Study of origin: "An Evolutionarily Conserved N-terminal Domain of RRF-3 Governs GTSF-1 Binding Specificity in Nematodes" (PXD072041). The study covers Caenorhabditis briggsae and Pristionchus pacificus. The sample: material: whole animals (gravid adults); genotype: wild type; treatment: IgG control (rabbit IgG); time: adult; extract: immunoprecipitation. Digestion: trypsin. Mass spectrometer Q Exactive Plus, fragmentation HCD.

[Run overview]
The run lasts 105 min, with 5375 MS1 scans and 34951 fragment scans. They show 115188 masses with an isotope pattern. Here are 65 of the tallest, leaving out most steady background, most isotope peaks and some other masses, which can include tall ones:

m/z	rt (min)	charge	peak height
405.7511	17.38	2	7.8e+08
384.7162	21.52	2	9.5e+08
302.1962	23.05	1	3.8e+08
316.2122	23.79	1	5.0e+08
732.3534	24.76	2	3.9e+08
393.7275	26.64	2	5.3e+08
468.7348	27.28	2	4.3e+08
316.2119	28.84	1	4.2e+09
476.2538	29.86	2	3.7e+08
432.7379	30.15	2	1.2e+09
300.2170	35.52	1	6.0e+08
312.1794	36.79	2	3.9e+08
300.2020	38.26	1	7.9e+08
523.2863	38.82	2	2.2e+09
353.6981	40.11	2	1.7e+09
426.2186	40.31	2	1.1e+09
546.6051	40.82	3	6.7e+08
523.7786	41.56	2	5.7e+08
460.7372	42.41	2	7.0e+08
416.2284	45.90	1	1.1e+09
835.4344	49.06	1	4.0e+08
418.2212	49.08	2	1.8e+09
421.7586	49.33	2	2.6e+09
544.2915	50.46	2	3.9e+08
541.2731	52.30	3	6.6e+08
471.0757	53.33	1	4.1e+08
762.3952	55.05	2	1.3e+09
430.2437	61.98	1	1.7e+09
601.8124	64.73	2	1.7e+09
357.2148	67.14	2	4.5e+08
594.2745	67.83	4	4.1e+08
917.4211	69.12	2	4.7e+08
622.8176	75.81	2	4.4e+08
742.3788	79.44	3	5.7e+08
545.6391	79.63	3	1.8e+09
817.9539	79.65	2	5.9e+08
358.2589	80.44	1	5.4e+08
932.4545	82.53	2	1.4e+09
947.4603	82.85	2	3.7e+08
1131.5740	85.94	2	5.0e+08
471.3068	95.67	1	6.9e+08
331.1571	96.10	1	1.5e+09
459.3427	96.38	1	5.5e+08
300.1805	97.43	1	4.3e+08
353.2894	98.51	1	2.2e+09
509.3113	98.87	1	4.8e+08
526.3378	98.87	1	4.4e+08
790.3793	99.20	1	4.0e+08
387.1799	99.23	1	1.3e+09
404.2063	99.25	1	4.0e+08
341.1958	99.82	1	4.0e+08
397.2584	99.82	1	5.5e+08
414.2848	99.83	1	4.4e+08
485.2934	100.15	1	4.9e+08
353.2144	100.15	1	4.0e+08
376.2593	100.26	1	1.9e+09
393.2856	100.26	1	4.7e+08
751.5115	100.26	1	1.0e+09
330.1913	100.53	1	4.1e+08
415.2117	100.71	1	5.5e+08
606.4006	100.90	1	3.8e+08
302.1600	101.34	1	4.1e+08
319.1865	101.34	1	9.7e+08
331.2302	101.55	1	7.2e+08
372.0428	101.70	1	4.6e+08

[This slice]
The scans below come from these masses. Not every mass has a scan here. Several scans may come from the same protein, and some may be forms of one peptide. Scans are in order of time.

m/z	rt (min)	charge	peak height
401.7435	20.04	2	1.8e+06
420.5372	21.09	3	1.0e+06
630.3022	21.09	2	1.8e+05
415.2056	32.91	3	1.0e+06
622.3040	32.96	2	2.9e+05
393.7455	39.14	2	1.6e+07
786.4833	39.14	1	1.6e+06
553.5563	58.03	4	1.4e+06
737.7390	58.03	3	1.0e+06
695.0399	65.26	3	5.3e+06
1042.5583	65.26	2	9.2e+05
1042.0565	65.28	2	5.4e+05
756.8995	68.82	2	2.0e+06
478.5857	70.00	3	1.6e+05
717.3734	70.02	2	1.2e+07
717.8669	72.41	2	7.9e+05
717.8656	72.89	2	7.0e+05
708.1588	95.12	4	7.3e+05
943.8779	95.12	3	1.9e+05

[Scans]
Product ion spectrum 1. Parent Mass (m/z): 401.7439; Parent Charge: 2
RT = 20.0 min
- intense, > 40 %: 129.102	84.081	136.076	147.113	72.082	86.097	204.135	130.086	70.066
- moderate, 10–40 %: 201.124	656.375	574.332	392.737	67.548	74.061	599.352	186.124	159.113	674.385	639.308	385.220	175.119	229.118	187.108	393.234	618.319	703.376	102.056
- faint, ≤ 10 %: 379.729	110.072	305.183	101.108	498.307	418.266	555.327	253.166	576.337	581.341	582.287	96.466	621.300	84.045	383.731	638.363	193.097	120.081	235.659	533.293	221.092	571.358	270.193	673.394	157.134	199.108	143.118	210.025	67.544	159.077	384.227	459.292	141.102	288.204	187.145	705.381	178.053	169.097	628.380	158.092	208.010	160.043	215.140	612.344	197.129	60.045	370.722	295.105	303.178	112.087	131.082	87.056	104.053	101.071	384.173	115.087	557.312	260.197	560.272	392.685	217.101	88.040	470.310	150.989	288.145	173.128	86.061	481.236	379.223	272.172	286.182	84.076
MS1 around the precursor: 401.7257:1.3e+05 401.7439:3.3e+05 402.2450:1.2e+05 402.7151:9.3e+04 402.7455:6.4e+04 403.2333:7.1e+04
What each peak is: 129.102 y1-H2O, 84.081 immonium K-NH3, 147.113 y1, 86.097 immonium L/I, 204.135 y2, 130.086 y1-NH3, 201.124 y4-NH3++, 656.375 b6, 392.737 p-H2O++, 74.061 immonium T, 599.352 b5, 186.124 y2-H2O, 385.220 b3, 187.108 y2-NH3, 393.234 p-NH3++, 305.183 y3, 101.108 immonium K, 498.307 b4, 418.266 y4, 253.166 b2-NH3, 581.341 b5-H2O, 638.363 b6-H2O, 533.293 y5, 571.358 a5, 270.193 b2, 628.380 a6, 112.087 immonium R-NH3, 88.040 immonium D, 470.310 a4
Candidates:
1. LRDLTGK	very high, 99%

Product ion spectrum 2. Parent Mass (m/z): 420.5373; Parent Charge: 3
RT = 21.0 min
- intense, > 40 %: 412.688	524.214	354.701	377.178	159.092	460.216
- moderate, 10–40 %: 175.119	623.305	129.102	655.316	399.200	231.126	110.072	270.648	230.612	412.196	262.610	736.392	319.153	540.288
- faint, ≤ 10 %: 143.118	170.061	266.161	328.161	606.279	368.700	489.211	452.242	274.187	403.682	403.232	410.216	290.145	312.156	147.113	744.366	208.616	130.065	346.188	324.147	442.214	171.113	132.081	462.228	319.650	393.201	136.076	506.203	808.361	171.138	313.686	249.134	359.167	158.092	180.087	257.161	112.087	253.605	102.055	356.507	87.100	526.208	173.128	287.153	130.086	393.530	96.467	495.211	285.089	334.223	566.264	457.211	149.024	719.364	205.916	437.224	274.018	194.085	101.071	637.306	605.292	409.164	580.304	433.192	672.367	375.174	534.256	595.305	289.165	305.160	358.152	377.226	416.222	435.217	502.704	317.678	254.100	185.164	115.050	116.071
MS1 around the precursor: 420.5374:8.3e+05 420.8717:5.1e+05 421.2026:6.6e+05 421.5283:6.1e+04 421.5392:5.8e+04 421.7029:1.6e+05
What each peak is: 524.214 y4, 377.178 y3, 159.092 immonium W, 460.216 y4-CH4SO, 175.119 y1, 623.305 b6, 110.072 immonium H, 230.612 y4-CH4SO++, 262.610 y4++, 736.392 b7, 319.153 y5++, 266.161 b2, 606.279 b6-NH3, 368.700 b7++, 489.211 y9-NH3++, 452.242 b3, 290.145 y2, 312.156 b6++, 744.366 y8-CH4SO, 442.214 b8++, 506.203 y4-H2O, 808.361 y8, 249.134 b2-NH3, 359.167 y3-H2O, 158.092 y1-NH3, 180.087 y3-H2O++, 112.087 immonium R-NH3, 253.605 y4-H2O++, 287.153 y5-CH4SO++, 719.364 b7-NH3, 605.292 b6-H2O, 358.152 internal WGGG, 435.217 b3-NH3, 254.100 y4-NH3++
Candidates:
1. KHWGGGIM(+15.99)SDR	very high, 99%

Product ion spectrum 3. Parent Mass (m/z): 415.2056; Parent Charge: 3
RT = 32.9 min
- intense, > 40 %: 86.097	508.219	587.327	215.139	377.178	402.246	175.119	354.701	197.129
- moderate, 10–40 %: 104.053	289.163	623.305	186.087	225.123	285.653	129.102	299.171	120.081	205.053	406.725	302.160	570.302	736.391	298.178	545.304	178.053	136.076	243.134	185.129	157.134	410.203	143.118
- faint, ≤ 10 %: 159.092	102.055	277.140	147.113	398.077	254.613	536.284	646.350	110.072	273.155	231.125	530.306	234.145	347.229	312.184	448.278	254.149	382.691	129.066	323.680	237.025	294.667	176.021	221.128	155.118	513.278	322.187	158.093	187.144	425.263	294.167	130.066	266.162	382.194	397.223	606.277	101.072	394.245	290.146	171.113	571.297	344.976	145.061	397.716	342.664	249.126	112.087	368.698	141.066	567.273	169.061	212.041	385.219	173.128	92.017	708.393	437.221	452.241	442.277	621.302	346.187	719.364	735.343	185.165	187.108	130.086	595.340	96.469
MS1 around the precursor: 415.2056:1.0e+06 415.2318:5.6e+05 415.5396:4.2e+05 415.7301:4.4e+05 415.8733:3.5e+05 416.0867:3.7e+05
Relative to scan 2, the neutral mass is about 16.00 Da lighter. Recurring here: scan 2's b2, b3, b6, b7, b7++, y1, y2 and y3. Moved by the same mass, divided by the ion's charge: that scan's y4 to 508.219, y4++ to 254.613.
What each peak is: 86.097 immonium L/I, 508.219 y4, 377.178 y3, 175.119 y1, 104.053 immonium M, 623.305 b6, 736.391 b7, 159.092 immonium W, 254.613 y4++, 110.072 immonium H, 158.093 y1-NH3, 266.162 b2, 606.277 b6-NH3, 290.146 y2, 112.087 immonium R-NH3, 368.698 b7++, 708.393 a7, 452.241 b3, 621.302 y5, 719.364 b7-NH3, 735.343 y7
Candidates:
1. KHWGGGIMSDR	very high, 99%

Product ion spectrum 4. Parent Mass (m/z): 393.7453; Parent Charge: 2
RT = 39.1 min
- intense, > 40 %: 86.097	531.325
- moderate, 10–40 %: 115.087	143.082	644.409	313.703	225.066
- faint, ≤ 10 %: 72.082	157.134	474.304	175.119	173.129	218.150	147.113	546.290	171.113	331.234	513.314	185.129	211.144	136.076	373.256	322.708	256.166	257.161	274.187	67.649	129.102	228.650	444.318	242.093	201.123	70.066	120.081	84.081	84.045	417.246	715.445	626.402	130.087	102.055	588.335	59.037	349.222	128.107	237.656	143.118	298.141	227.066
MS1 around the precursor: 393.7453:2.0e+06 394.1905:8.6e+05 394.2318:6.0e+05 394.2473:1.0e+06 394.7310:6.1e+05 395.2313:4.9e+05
What each peak is: 86.097 immonium L/I, 531.325 y5, 115.087 a2, 143.082 b2, 644.409 y6, 313.703 y6-H2O++, 72.082 immonium V, 157.134 internal AL-CO, 474.304 y4, 175.119 y1, 173.129 internal TV-CO, 171.113 internal LG, 513.314 y5-H2O, 185.129 internal AL, 373.256 y3, 322.708 y6++, 256.166 b3, 257.161 y2-NH3, 274.187 y2, 228.650 y4-H2O++, 201.123 internal TV, 715.445 y7, 626.402 y6-H2O, 349.222 y7-H2O++, 237.656 y4++, 143.118 internal LG-CO
Candidates:
1. AALGTVVR	very high, 99%

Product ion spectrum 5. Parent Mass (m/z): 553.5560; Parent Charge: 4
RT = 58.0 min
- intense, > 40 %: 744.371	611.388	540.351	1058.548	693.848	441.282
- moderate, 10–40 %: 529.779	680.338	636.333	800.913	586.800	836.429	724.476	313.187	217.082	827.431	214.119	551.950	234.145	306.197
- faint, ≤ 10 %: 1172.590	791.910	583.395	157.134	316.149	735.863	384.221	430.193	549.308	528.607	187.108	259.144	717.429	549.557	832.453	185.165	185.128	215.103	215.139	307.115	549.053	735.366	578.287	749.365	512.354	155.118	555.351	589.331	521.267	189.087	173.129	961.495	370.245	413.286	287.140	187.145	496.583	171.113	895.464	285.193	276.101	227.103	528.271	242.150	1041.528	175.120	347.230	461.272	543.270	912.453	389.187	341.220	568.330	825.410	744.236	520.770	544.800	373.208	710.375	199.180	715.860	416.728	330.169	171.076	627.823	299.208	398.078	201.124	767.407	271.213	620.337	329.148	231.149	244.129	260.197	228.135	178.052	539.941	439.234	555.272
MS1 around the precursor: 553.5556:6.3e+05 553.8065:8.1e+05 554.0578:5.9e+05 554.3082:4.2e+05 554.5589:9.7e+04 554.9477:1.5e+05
What each peak is: 744.371 y13++, 611.388 b7, 540.351 b6, 1058.548 y9, 693.848 y12++, 441.282 b5, 529.779 y9++, 636.333 y11++, 800.913 y14++, 586.800 y10++, 836.429 y15++, 724.476 b8, 313.187 internal VAAA, 217.082 internal TD, 827.431 y15-H2O++, 214.119 internal VN, 234.145 y2, 306.197 b7++, 1172.590 y10, 791.910 y14-H2O++, 583.395 a7, 157.134 internal AL-CO, 316.149 internal TDV, 735.863 y13-NH3++, 430.193 internal TDVN, 549.308 p-H2O++++ isotope, 187.108 internal DV-CO, 717.429 y6, 549.557 p-H2O++++ 2nd isotope, 832.453 y7, 185.128 internal AL, 215.103 internal DV, 215.139 internal LT, 549.053 p-H2O++++, 735.366 y13-H2O++, 578.287 y10-NH3++, 512.354 a6, 589.331 y5, 521.267 y9-NH3++, 189.087 internal TD-CO, 173.129 internal LS-CO, 961.495 y8, 370.245 b4, 413.286 a5, 187.145 internal LT-CO, 496.583 y13+++, 171.113 internal VA, 227.103 internal PE, 242.150 internal VAA, 1041.528 y9-NH3, 347.230 y3, 461.272 y4, 568.330 b12-H2O++, 520.770 y9-H2O++, 416.728 y7++, 330.169 internal LTD, 627.823 y11-NH3++, 299.208 b3, 201.124 internal LS, 271.213 a3, 329.148 internal DVN, 244.129 internal DK, 228.135 internal NL
Candidates:
1. KVAAAVALTDVNPEDKQNLSK	very high, 99%

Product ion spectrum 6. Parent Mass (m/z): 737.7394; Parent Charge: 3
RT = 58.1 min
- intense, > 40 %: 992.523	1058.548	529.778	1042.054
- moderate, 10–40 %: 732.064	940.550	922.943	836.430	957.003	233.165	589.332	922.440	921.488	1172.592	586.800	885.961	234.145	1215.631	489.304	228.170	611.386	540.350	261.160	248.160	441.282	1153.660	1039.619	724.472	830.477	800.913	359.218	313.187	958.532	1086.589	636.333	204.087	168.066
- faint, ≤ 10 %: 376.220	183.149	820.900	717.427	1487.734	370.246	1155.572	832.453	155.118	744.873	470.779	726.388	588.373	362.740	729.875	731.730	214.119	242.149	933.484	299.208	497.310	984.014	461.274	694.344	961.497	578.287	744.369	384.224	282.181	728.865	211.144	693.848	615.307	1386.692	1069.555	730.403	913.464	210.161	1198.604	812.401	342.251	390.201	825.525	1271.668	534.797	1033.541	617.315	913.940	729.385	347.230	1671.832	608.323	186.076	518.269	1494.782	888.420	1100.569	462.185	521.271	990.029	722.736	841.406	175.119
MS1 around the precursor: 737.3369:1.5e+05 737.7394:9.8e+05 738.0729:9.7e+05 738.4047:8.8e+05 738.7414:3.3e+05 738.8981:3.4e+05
The same neutral mass as scan 5, in a different charge state and at about the same time. Shared peaks include scan 5's y9++, y10, y10++, y11++, y12++, y13++, y14++ and y15++.
What each peak is: 992.523 y19++, 1058.548 y9, 529.778 y9++, 1042.054 y20++, 732.064 p-NH3+++, 940.550 b10, 836.430 y15++, 957.003 y18++, 589.332 y5, 921.488 y17++, 1172.592 y10, 586.800 y10++, 885.961 y16++, 234.145 y2, 228.170 b2, 611.386 b7, 540.350 b6, 441.282 b5, 1153.660 b12, 1039.619 b11, 724.472 b8, 800.913 y14++, 359.218 y6++, 313.187 internal VAAA, 636.333 y11++, 717.427 y6, 1487.734 y13, 370.246 b4, 1155.572 y10-NH3, 832.453 y7, 744.873 y13++ isotope, 470.779 b10++, 362.740 b8++, 731.730 p-H2O+++, 214.119 internal VN, 242.149 internal VAA, 299.208 b3, 984.014 y19-NH3++, 461.274 y4, 694.344 y12++ isotope, 961.497 y8, 578.287 y10-NH3++, 744.369 y13++, 282.181 b3-NH3, 211.144 b2-NH3, 693.848 y12++, 1386.692 y12, 210.161 b2-H2O, 342.251 a4, 825.525 b9, 1271.668 y11, 1033.541 y20-NH3++, 347.230 y3, 1494.782 b15
Candidates:
1. KVAAAVALTDVNPEDKQNLSK	very high, 99%
Apparently also in the isolation window: FLEQQNQVLQTK (2+, m/z 738.40): 248.160 y2, 261.160 b2, 376.220 y3, 390.201 b3, 489.304 y4, 588.373 y5, 830.477 y7, 888.420 b7, 958.532 y8, 1086.589 y9, 1100.569 b9, 1215.631 y10

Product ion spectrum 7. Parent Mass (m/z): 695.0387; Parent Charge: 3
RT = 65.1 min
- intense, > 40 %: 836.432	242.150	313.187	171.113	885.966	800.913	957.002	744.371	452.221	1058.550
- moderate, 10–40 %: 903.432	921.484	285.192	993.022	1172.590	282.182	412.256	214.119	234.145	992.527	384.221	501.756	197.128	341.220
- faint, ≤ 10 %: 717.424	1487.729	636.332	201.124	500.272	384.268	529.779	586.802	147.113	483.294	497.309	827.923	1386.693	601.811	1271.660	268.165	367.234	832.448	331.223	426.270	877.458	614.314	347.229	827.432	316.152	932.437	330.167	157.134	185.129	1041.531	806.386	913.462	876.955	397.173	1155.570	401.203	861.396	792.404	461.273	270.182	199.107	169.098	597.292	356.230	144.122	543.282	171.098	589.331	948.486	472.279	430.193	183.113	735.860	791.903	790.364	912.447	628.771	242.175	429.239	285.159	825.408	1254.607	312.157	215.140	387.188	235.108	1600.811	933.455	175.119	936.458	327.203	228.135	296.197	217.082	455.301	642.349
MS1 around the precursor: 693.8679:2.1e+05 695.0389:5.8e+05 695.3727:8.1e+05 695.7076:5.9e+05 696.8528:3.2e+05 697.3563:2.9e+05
Compared with scan 5, the neutral mass is about 128.10 Da lighter. Recurring here: that scan's y9, y9++, y10, y10++, y11++, y13++, y14++ and y15++. Moved by the same mass: scan 5's b3 to 171.113 (b2 here), b4 to 242.150 (b3 here), b5 to 313.187 (b4 here), b6 to 412.256 (b5 here), b7 to 483.294 (b6 here).
What each peak is: 836.432 y15++, 242.150 b3, 313.187 b4, 171.113 b2, 885.966 y16++, 800.913 y14++, 957.002 y18++, 744.371 y13++, 1058.550 y9, 921.484 y17++, 285.192 a4, 993.022 y19++ isotope, 1172.590 y10, 412.256 b5, 214.119 internal VN, 234.145 y2, 992.527 y19++, 197.128 internal LT-H2O, 717.424 y6, 1487.729 y13, 636.332 y11++, 201.124 internal LS, 529.779 y9++, 586.802 y10++, 147.113 y1, 483.294 b6, 827.923 y15-NH3++, 1386.693 y12, 1271.660 y11, 832.448 y7, 877.458 y16-NH3++, 347.229 y3, 827.432 y15-H2O++, 316.152 internal TDV, 330.167 internal LTD, 157.134 internal AL-CO, 185.129 internal AL, 1041.531 y9-NH3, 876.955 y16-H2O++, 1155.570 y10-NH3, 401.203 internal ALTD, 792.404 y14-NH3++, 461.273 y4, 589.331 y5, 948.486 y18-NH3++, 430.193 internal TDVN, 183.113 internal LS-H2O, 735.860 y13-NH3++, 791.903 y14-H2O++, 312.157 internal LTD-H2O, 215.140 internal LT, 1600.811 y14, 228.135 internal NL, 217.082 internal TD, 455.301 a6
Candidates:
1. VAAAVALTDVNPEDKQNLSK	very high, 99%

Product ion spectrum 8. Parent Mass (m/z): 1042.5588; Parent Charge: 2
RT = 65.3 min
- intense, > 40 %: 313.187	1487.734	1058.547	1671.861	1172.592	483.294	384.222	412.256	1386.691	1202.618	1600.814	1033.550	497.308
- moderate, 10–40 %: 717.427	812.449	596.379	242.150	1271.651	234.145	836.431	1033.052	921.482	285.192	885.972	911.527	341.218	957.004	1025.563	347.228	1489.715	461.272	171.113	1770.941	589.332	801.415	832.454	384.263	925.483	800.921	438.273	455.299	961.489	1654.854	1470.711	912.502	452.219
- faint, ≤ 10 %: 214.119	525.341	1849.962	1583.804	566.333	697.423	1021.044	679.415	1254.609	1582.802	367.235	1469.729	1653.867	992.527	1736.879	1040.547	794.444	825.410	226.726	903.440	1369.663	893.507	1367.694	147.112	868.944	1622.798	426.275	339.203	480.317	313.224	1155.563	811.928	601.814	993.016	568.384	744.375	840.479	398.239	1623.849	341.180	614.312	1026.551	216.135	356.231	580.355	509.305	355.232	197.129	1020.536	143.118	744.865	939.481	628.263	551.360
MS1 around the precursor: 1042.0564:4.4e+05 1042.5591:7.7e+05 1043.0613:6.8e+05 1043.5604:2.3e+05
What each peak is: 313.187 b4, 1487.734 y13, 1058.547 y9, 1671.861 y15, 1172.592 y10, 483.294 b6, 412.256 b5, 1386.691 y12, 1600.814 y14, 1033.550 p-NH3++, 717.427 y6, 812.449 b9, 596.379 b7, 242.150 b3, 1271.651 y11, 234.145 y2, 836.431 y15++, 1033.052 p-H2O++, 921.482 y17++, 285.192 a4, 885.972 y16++, 911.527 b10, 957.004 y18++, 1025.563 b11, 347.228 y3, 461.272 y4, 171.113 b2, 1770.941 y16, 589.332 y5, 801.415 y14++ isotope, 832.454 y7, 384.263 a5, 925.483 b18++, 800.921 y14++, 455.299 a6, 961.489 y8, 1470.711 y13-NH3, 214.119 internal VN, 1849.962 b18, 1583.804 y14-NH3, 697.423 b8, 679.415 b8-H2O, 1582.802 y14-H2O, 1469.729 y13-H2O, 1653.867 y15-H2O, 992.527 y19++, 1736.879 b17, 1040.547 y9-H2O, 794.444 b9-H2O, 1369.663 y12-NH3, 893.507 b10-H2O, 147.112 y1, 868.944 b17++, 1155.563 y10-NH3, 811.928 b16++, 568.384 a7, 744.375 y13++, 216.135 y2-H2O, 355.232 internal AVAL, 143.118 a2
Candidates:
1. VAAAVALTDVNPEDKQNLSK as its M+1 isotope	very high, 99%

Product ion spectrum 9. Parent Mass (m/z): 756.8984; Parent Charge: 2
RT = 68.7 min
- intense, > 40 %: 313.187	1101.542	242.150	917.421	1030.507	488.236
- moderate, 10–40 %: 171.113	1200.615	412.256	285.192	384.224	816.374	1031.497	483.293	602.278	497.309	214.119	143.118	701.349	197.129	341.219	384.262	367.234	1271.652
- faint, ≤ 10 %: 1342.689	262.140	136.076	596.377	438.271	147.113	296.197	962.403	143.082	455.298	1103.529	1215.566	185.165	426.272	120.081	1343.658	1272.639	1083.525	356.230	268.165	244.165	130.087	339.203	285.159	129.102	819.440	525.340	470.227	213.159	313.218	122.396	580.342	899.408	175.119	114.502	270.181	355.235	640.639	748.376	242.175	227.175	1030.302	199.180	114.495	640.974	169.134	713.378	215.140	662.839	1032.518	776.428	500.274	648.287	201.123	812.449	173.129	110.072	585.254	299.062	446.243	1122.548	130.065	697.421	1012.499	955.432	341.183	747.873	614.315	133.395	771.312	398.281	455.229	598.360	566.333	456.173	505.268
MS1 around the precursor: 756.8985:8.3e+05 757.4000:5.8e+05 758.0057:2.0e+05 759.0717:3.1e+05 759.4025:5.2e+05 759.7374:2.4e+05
Relative to scan 7, this peptide measures about 570.31 Da lighter. Shared peaks include scan 7's b2, b3, b4, b5, b6 and y1. Moved by the same mass: scan 7's y7 to 262.140 (y2 here), y9 to 488.236 (y4 here), y10 to 602.278 (y5 here), y11 to 701.349 (y6 here), y12 to 816.374 (y7 here).
What each peak is: 313.187 b4, 1101.542 y10, 242.150 b3, 917.421 y8, 1030.507 y9, 488.236 y4, 171.113 b2, 1200.615 y11, 412.256 b5, 285.192 a4, 816.374 y7, 483.293 b6, 602.278 y5, 214.119 internal VN, 143.118 a2, 701.349 y6, 197.129 internal LT-H2O, 384.262 a5, 1271.652 y12, 1342.689 y13, 262.140 y2, 596.377 b7, 147.113 y1, 143.082 internal AA, 455.298 a6, 1083.525 y10-H2O, 130.087 y1-NH3, 129.102 y1-H2O, 470.227 y4-H2O, 899.408 y8-H2O, 355.235 internal AVAL, 215.140 internal LT, 662.839 y13-H2O++, 812.449 b9, 585.254 y5-NH3, 697.421 b8, 1012.499 y9-H2O, 456.173 internal NPED
Candidates:
1. VAAAVALTDVNPEDK	very high, 99%

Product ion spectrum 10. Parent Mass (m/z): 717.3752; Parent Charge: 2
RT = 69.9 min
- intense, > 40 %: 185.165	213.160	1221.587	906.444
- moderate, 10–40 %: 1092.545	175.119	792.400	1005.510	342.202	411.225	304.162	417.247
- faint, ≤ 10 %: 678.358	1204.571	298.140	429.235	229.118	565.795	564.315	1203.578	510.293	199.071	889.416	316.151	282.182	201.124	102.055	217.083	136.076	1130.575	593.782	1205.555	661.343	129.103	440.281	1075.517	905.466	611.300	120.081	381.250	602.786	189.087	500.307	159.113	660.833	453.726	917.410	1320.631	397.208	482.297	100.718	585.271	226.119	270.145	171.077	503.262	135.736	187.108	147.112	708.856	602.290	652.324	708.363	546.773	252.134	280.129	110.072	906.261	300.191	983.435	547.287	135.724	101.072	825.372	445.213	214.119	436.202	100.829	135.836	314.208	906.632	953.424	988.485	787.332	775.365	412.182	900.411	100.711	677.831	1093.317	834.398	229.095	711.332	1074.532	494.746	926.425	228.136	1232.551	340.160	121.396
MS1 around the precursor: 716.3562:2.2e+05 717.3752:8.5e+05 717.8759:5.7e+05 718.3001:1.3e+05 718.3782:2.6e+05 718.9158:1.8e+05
What each peak is: 185.165 a2, 213.160 b2, 1221.587 y10, 906.444 y7, 1092.545 y9, 175.119 y1, 792.400 y6, 1005.510 y8, 342.202 b3, 411.225 b4-H2O, 304.162 y2, 417.247 y3, 678.358 y5, 1204.571 y10-NH3, 298.140 internal VES-H2O, 429.235 b4, 229.118 internal VE, 564.315 y4, 1203.578 y10-H2O, 510.293 b5-H2O, 199.071 internal ES-H2O, 889.416 y7-NH3, 316.151 internal VES, 201.124 internal VE-CO, 102.055 immonium E, 217.083 internal ES, 1130.575 b10, 1075.517 y9-NH3, 611.300 y10++, 120.081 immonium F, 602.786 y10-NH3++, 189.087 internal ES-CO, 159.113 internal SV-CO, 660.833 y11++, 453.726 y7++, 503.262 y8++, 187.108 internal SV, 708.856 p-NH3++, 602.290 y10-H2O++, 652.324 y11-NH3++, 708.363 p-H2O++, 546.773 y9++, 547.287 y4-NH3, 445.213 y7-NH3++, 214.119 internal VN, 314.208 a3, 988.485 y8-NH3, 229.095 internal NN, 1074.532 y9-H2O, 494.746 y8-NH3++
Candidates:
1. LVESVNNNFLER	very high, 99%

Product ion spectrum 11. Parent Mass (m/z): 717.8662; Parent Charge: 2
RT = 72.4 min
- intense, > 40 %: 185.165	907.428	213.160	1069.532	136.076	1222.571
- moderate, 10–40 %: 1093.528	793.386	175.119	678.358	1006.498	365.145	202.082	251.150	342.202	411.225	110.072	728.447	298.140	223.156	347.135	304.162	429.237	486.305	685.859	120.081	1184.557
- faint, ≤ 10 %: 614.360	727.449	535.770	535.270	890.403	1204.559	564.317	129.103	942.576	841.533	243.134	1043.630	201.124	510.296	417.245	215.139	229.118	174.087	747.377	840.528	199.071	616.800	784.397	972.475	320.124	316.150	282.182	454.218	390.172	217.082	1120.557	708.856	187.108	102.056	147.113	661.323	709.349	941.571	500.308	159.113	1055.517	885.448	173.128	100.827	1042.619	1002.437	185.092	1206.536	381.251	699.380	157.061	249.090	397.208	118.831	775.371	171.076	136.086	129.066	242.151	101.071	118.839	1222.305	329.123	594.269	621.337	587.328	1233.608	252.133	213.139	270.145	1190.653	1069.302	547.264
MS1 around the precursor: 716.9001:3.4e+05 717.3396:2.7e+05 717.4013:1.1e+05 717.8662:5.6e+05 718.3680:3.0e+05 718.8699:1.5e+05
Relative to scan 10, this peptide measures about 0.98 Da heavier. Recurring here: that scan's b2, b3, b4, y1, y2, y3, y4 and y5. Shifted by that mass, divided by the ion's charge: that scan's y6 to 793.386, y7 to 907.428, y7++ to 454.218, y8 to 1006.498, y9 to 1093.528.
What each peak is: 185.165 a2, 907.428 y7, 213.160 b2, 1222.571 y10, 1093.528 y9, 793.386 y6, 175.119 y1, 678.358 y5, 1006.498 y8, 342.202 b3, 411.225 b4-H2O, 298.140 internal VES-H2O, 304.162 y2, 429.237 b4, 120.081 immonium F, 890.403 y7-NH3, 1204.559 y10-H2O, 564.317 y4, 243.134 internal LE, 201.124 internal VE-CO, 510.296 b5-H2O, 417.245 y3, 215.139 internal LE-CO, 229.118 internal VE, 199.071 internal ES-H2O, 316.150 internal VES, 454.218 y7++, 217.082 internal ES, 708.856 p-H2O++, 187.108 internal SV, 102.056 immonium E, 661.323 y11++, 709.349 p-NH3++, 159.113 internal SV-CO, 775.371 y6-H2O, 547.264 y9++
Candidates:
1. LVESVNN(+0.98)NFLER	high, 95%

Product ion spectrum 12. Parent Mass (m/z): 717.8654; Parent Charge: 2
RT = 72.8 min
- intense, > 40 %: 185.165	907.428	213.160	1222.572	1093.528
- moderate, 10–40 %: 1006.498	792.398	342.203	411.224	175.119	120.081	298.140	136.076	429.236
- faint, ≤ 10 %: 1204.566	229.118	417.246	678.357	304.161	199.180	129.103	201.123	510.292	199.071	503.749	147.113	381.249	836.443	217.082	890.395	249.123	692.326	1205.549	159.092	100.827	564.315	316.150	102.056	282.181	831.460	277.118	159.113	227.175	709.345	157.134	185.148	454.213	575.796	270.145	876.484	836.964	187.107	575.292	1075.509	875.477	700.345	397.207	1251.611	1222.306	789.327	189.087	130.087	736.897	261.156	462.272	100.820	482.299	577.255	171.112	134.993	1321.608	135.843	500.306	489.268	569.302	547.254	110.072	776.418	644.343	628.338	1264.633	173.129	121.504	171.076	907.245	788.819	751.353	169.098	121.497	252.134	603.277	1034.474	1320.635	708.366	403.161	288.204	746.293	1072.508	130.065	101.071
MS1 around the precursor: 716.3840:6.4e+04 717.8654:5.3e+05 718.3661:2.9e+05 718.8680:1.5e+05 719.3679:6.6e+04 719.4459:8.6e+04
The same precursor as scan 11 and at about the same time. A modification may sit on another residue here, which would move the fragments between the two sites. Shared peaks include scan 11's y3, y4, y5, y7, y7++, y8, y9 and y10.
What each peak is: 185.165 a2, 907.428 y7, 213.160 b2, 1222.572 y10, 1093.528 y9, 1006.498 y8, 792.398 y6, 342.203 b3, 411.224 b4-H2O, 175.119 y1, 120.081 immonium F, 298.140 internal VES-H2O, 429.236 b4, 1204.566 y10-H2O, 229.118 internal VE, 417.246 y3, 678.357 y5, 304.161 y2, 201.123 internal VE-CO, 510.292 b5-H2O, 199.071 internal ES-H2O, 503.749 y8++, 217.082 internal ES, 890.395 y7-NH3, 1205.549 y10-NH3, 564.315 y4, 316.150 internal VES, 102.056 immonium E, 159.113 internal SV-CO, 709.345 p-NH3++, 454.213 y7++, 187.107 internal SV, 1075.509 y9-H2O, 189.087 internal ES-CO, 169.098 internal SV-H2O, 603.277 y10-NH3++
Candidates:
1. LVESVN(+0.98)NNFLER	very high, 98%

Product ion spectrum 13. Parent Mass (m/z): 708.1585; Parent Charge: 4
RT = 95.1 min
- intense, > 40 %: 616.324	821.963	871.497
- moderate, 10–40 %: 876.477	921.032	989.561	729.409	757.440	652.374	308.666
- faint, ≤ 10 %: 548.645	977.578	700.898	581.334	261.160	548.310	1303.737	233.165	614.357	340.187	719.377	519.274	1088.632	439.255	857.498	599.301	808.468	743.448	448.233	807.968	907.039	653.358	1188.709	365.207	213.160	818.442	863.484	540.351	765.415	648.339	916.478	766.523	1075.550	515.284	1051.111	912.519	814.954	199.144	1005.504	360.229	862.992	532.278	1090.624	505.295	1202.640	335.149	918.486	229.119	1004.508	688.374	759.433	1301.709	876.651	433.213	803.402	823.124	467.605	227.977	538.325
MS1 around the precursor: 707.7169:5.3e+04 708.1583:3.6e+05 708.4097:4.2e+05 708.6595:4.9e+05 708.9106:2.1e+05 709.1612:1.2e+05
What each peak is: 616.324 y5, 821.963 b15++, 871.497 b16++, 876.477 y7, 921.032 b17++, 989.561 y8, 729.409 y6, 757.440 b14++, 652.374 b12++, 308.666 y5++, 548.645 b15+++ isotope, 977.578 b18++, 700.898 b13++, 581.334 b16+++, 261.160 internal IF, 548.310 b15+++, 1303.737 b12, 233.165 internal IF-CO, 614.357 b17+++, 340.187 internal PLE, 519.274 y4, 1088.632 y9, 439.255 internal PLEV, 599.301 y5-NH3, 448.233 y3, 1188.709 b11, 365.207 y6++, 213.160 internal LV, 540.351 b5, 766.523 b7, 1051.111 b19++, 912.519 b17-NH3++, 199.144 internal VV, 360.229 internal VIF, 862.992 b16-NH3++, 505.295 b14+++, 335.149 y2, 229.119 internal EV, 467.605 b13+++, 538.325 internal PLEVV
Candidates:
1. KAQLVLIAHDVDPLEVVIFLPALC(+57.02)R	very high, 99%

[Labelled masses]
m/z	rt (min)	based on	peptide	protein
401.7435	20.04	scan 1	LRDLTGK	60S ribosomal protein L7a (A0A454XY42)
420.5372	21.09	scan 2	KHWGGGIM(+15.99)SDR	60S ribosomal protein L7a (A0A454XY42)
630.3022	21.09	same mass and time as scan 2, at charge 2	KHWGGGIM(+15.99)SDR	60S ribosomal protein L7a (A0A454XY42)
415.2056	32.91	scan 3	KHWGGGIMSDR	60S ribosomal protein L7a (A0A454XY42)
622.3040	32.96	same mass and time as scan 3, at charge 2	KHWGGGIMSDR	60S ribosomal protein L7a (A0A454XY42)
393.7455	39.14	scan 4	AALGTVVR	60S ribosomal protein L7a (A0A454XY42)
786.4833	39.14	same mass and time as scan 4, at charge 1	AALGTVVR	60S ribosomal protein L7a (A0A454XY42)
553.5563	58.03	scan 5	KVAAAVALTDVNPEDKQNLSK	60S ribosomal protein L7a (A0A454XY42)
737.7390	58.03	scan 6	KVAAAVALTDVNPEDKQNLSK	60S ribosomal protein L7a (A0A454XY42)
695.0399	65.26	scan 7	VAAAVALTDVNPEDKQNLSK	60S ribosomal protein L7a (A0A454XY42)
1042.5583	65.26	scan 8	VAAAVALTDVNPEDKQNLSK as its M+1 isotope	60S ribosomal protein L7a (A0A454XY42)
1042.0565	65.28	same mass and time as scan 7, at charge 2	VAAAVALTDVNPEDKQNLSK	60S ribosomal protein L7a (A0A454XY42)
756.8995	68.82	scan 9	VAAAVALTDVNPEDK	60S ribosomal protein L7a (A0A454XY42)
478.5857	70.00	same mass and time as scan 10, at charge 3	LVESVNNNFLER	60S ribosomal protein L7a (A0A454XY42)
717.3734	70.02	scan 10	LVESVNNNFLER	60S ribosomal protein L7a (A0A454XY42)
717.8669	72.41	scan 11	LVESVNN(+0.98)NFLER	60S ribosomal protein L7a (A0A454XY42)
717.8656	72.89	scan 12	LVESVN(+0.98)NNFLER	60S ribosomal protein L7a (A0A454XY42)
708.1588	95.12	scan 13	KAQLVLIAHDVDPLEVVIFLPALC(+57.02)R	60S ribosomal protein L7a (A0A454XY42)
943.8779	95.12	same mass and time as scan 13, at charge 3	KAQLVLIAHDVDPLEVVIFLPALC(+57.02)R	60S ribosomal protein L7a (A0A454XY42)

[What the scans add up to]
- Scans 1, 2, 3, 4, 5, 6, 7, 8, 9, 10, 11, 12 and 13: 8 peptides of 60S ribosomal protein L7a (WBGene00273419, A0A454XY42, Pristionchus pacificus). These scans cover residues 177-201, 214-221, 223-255, 261-271 and 284-290 of its 290 residues.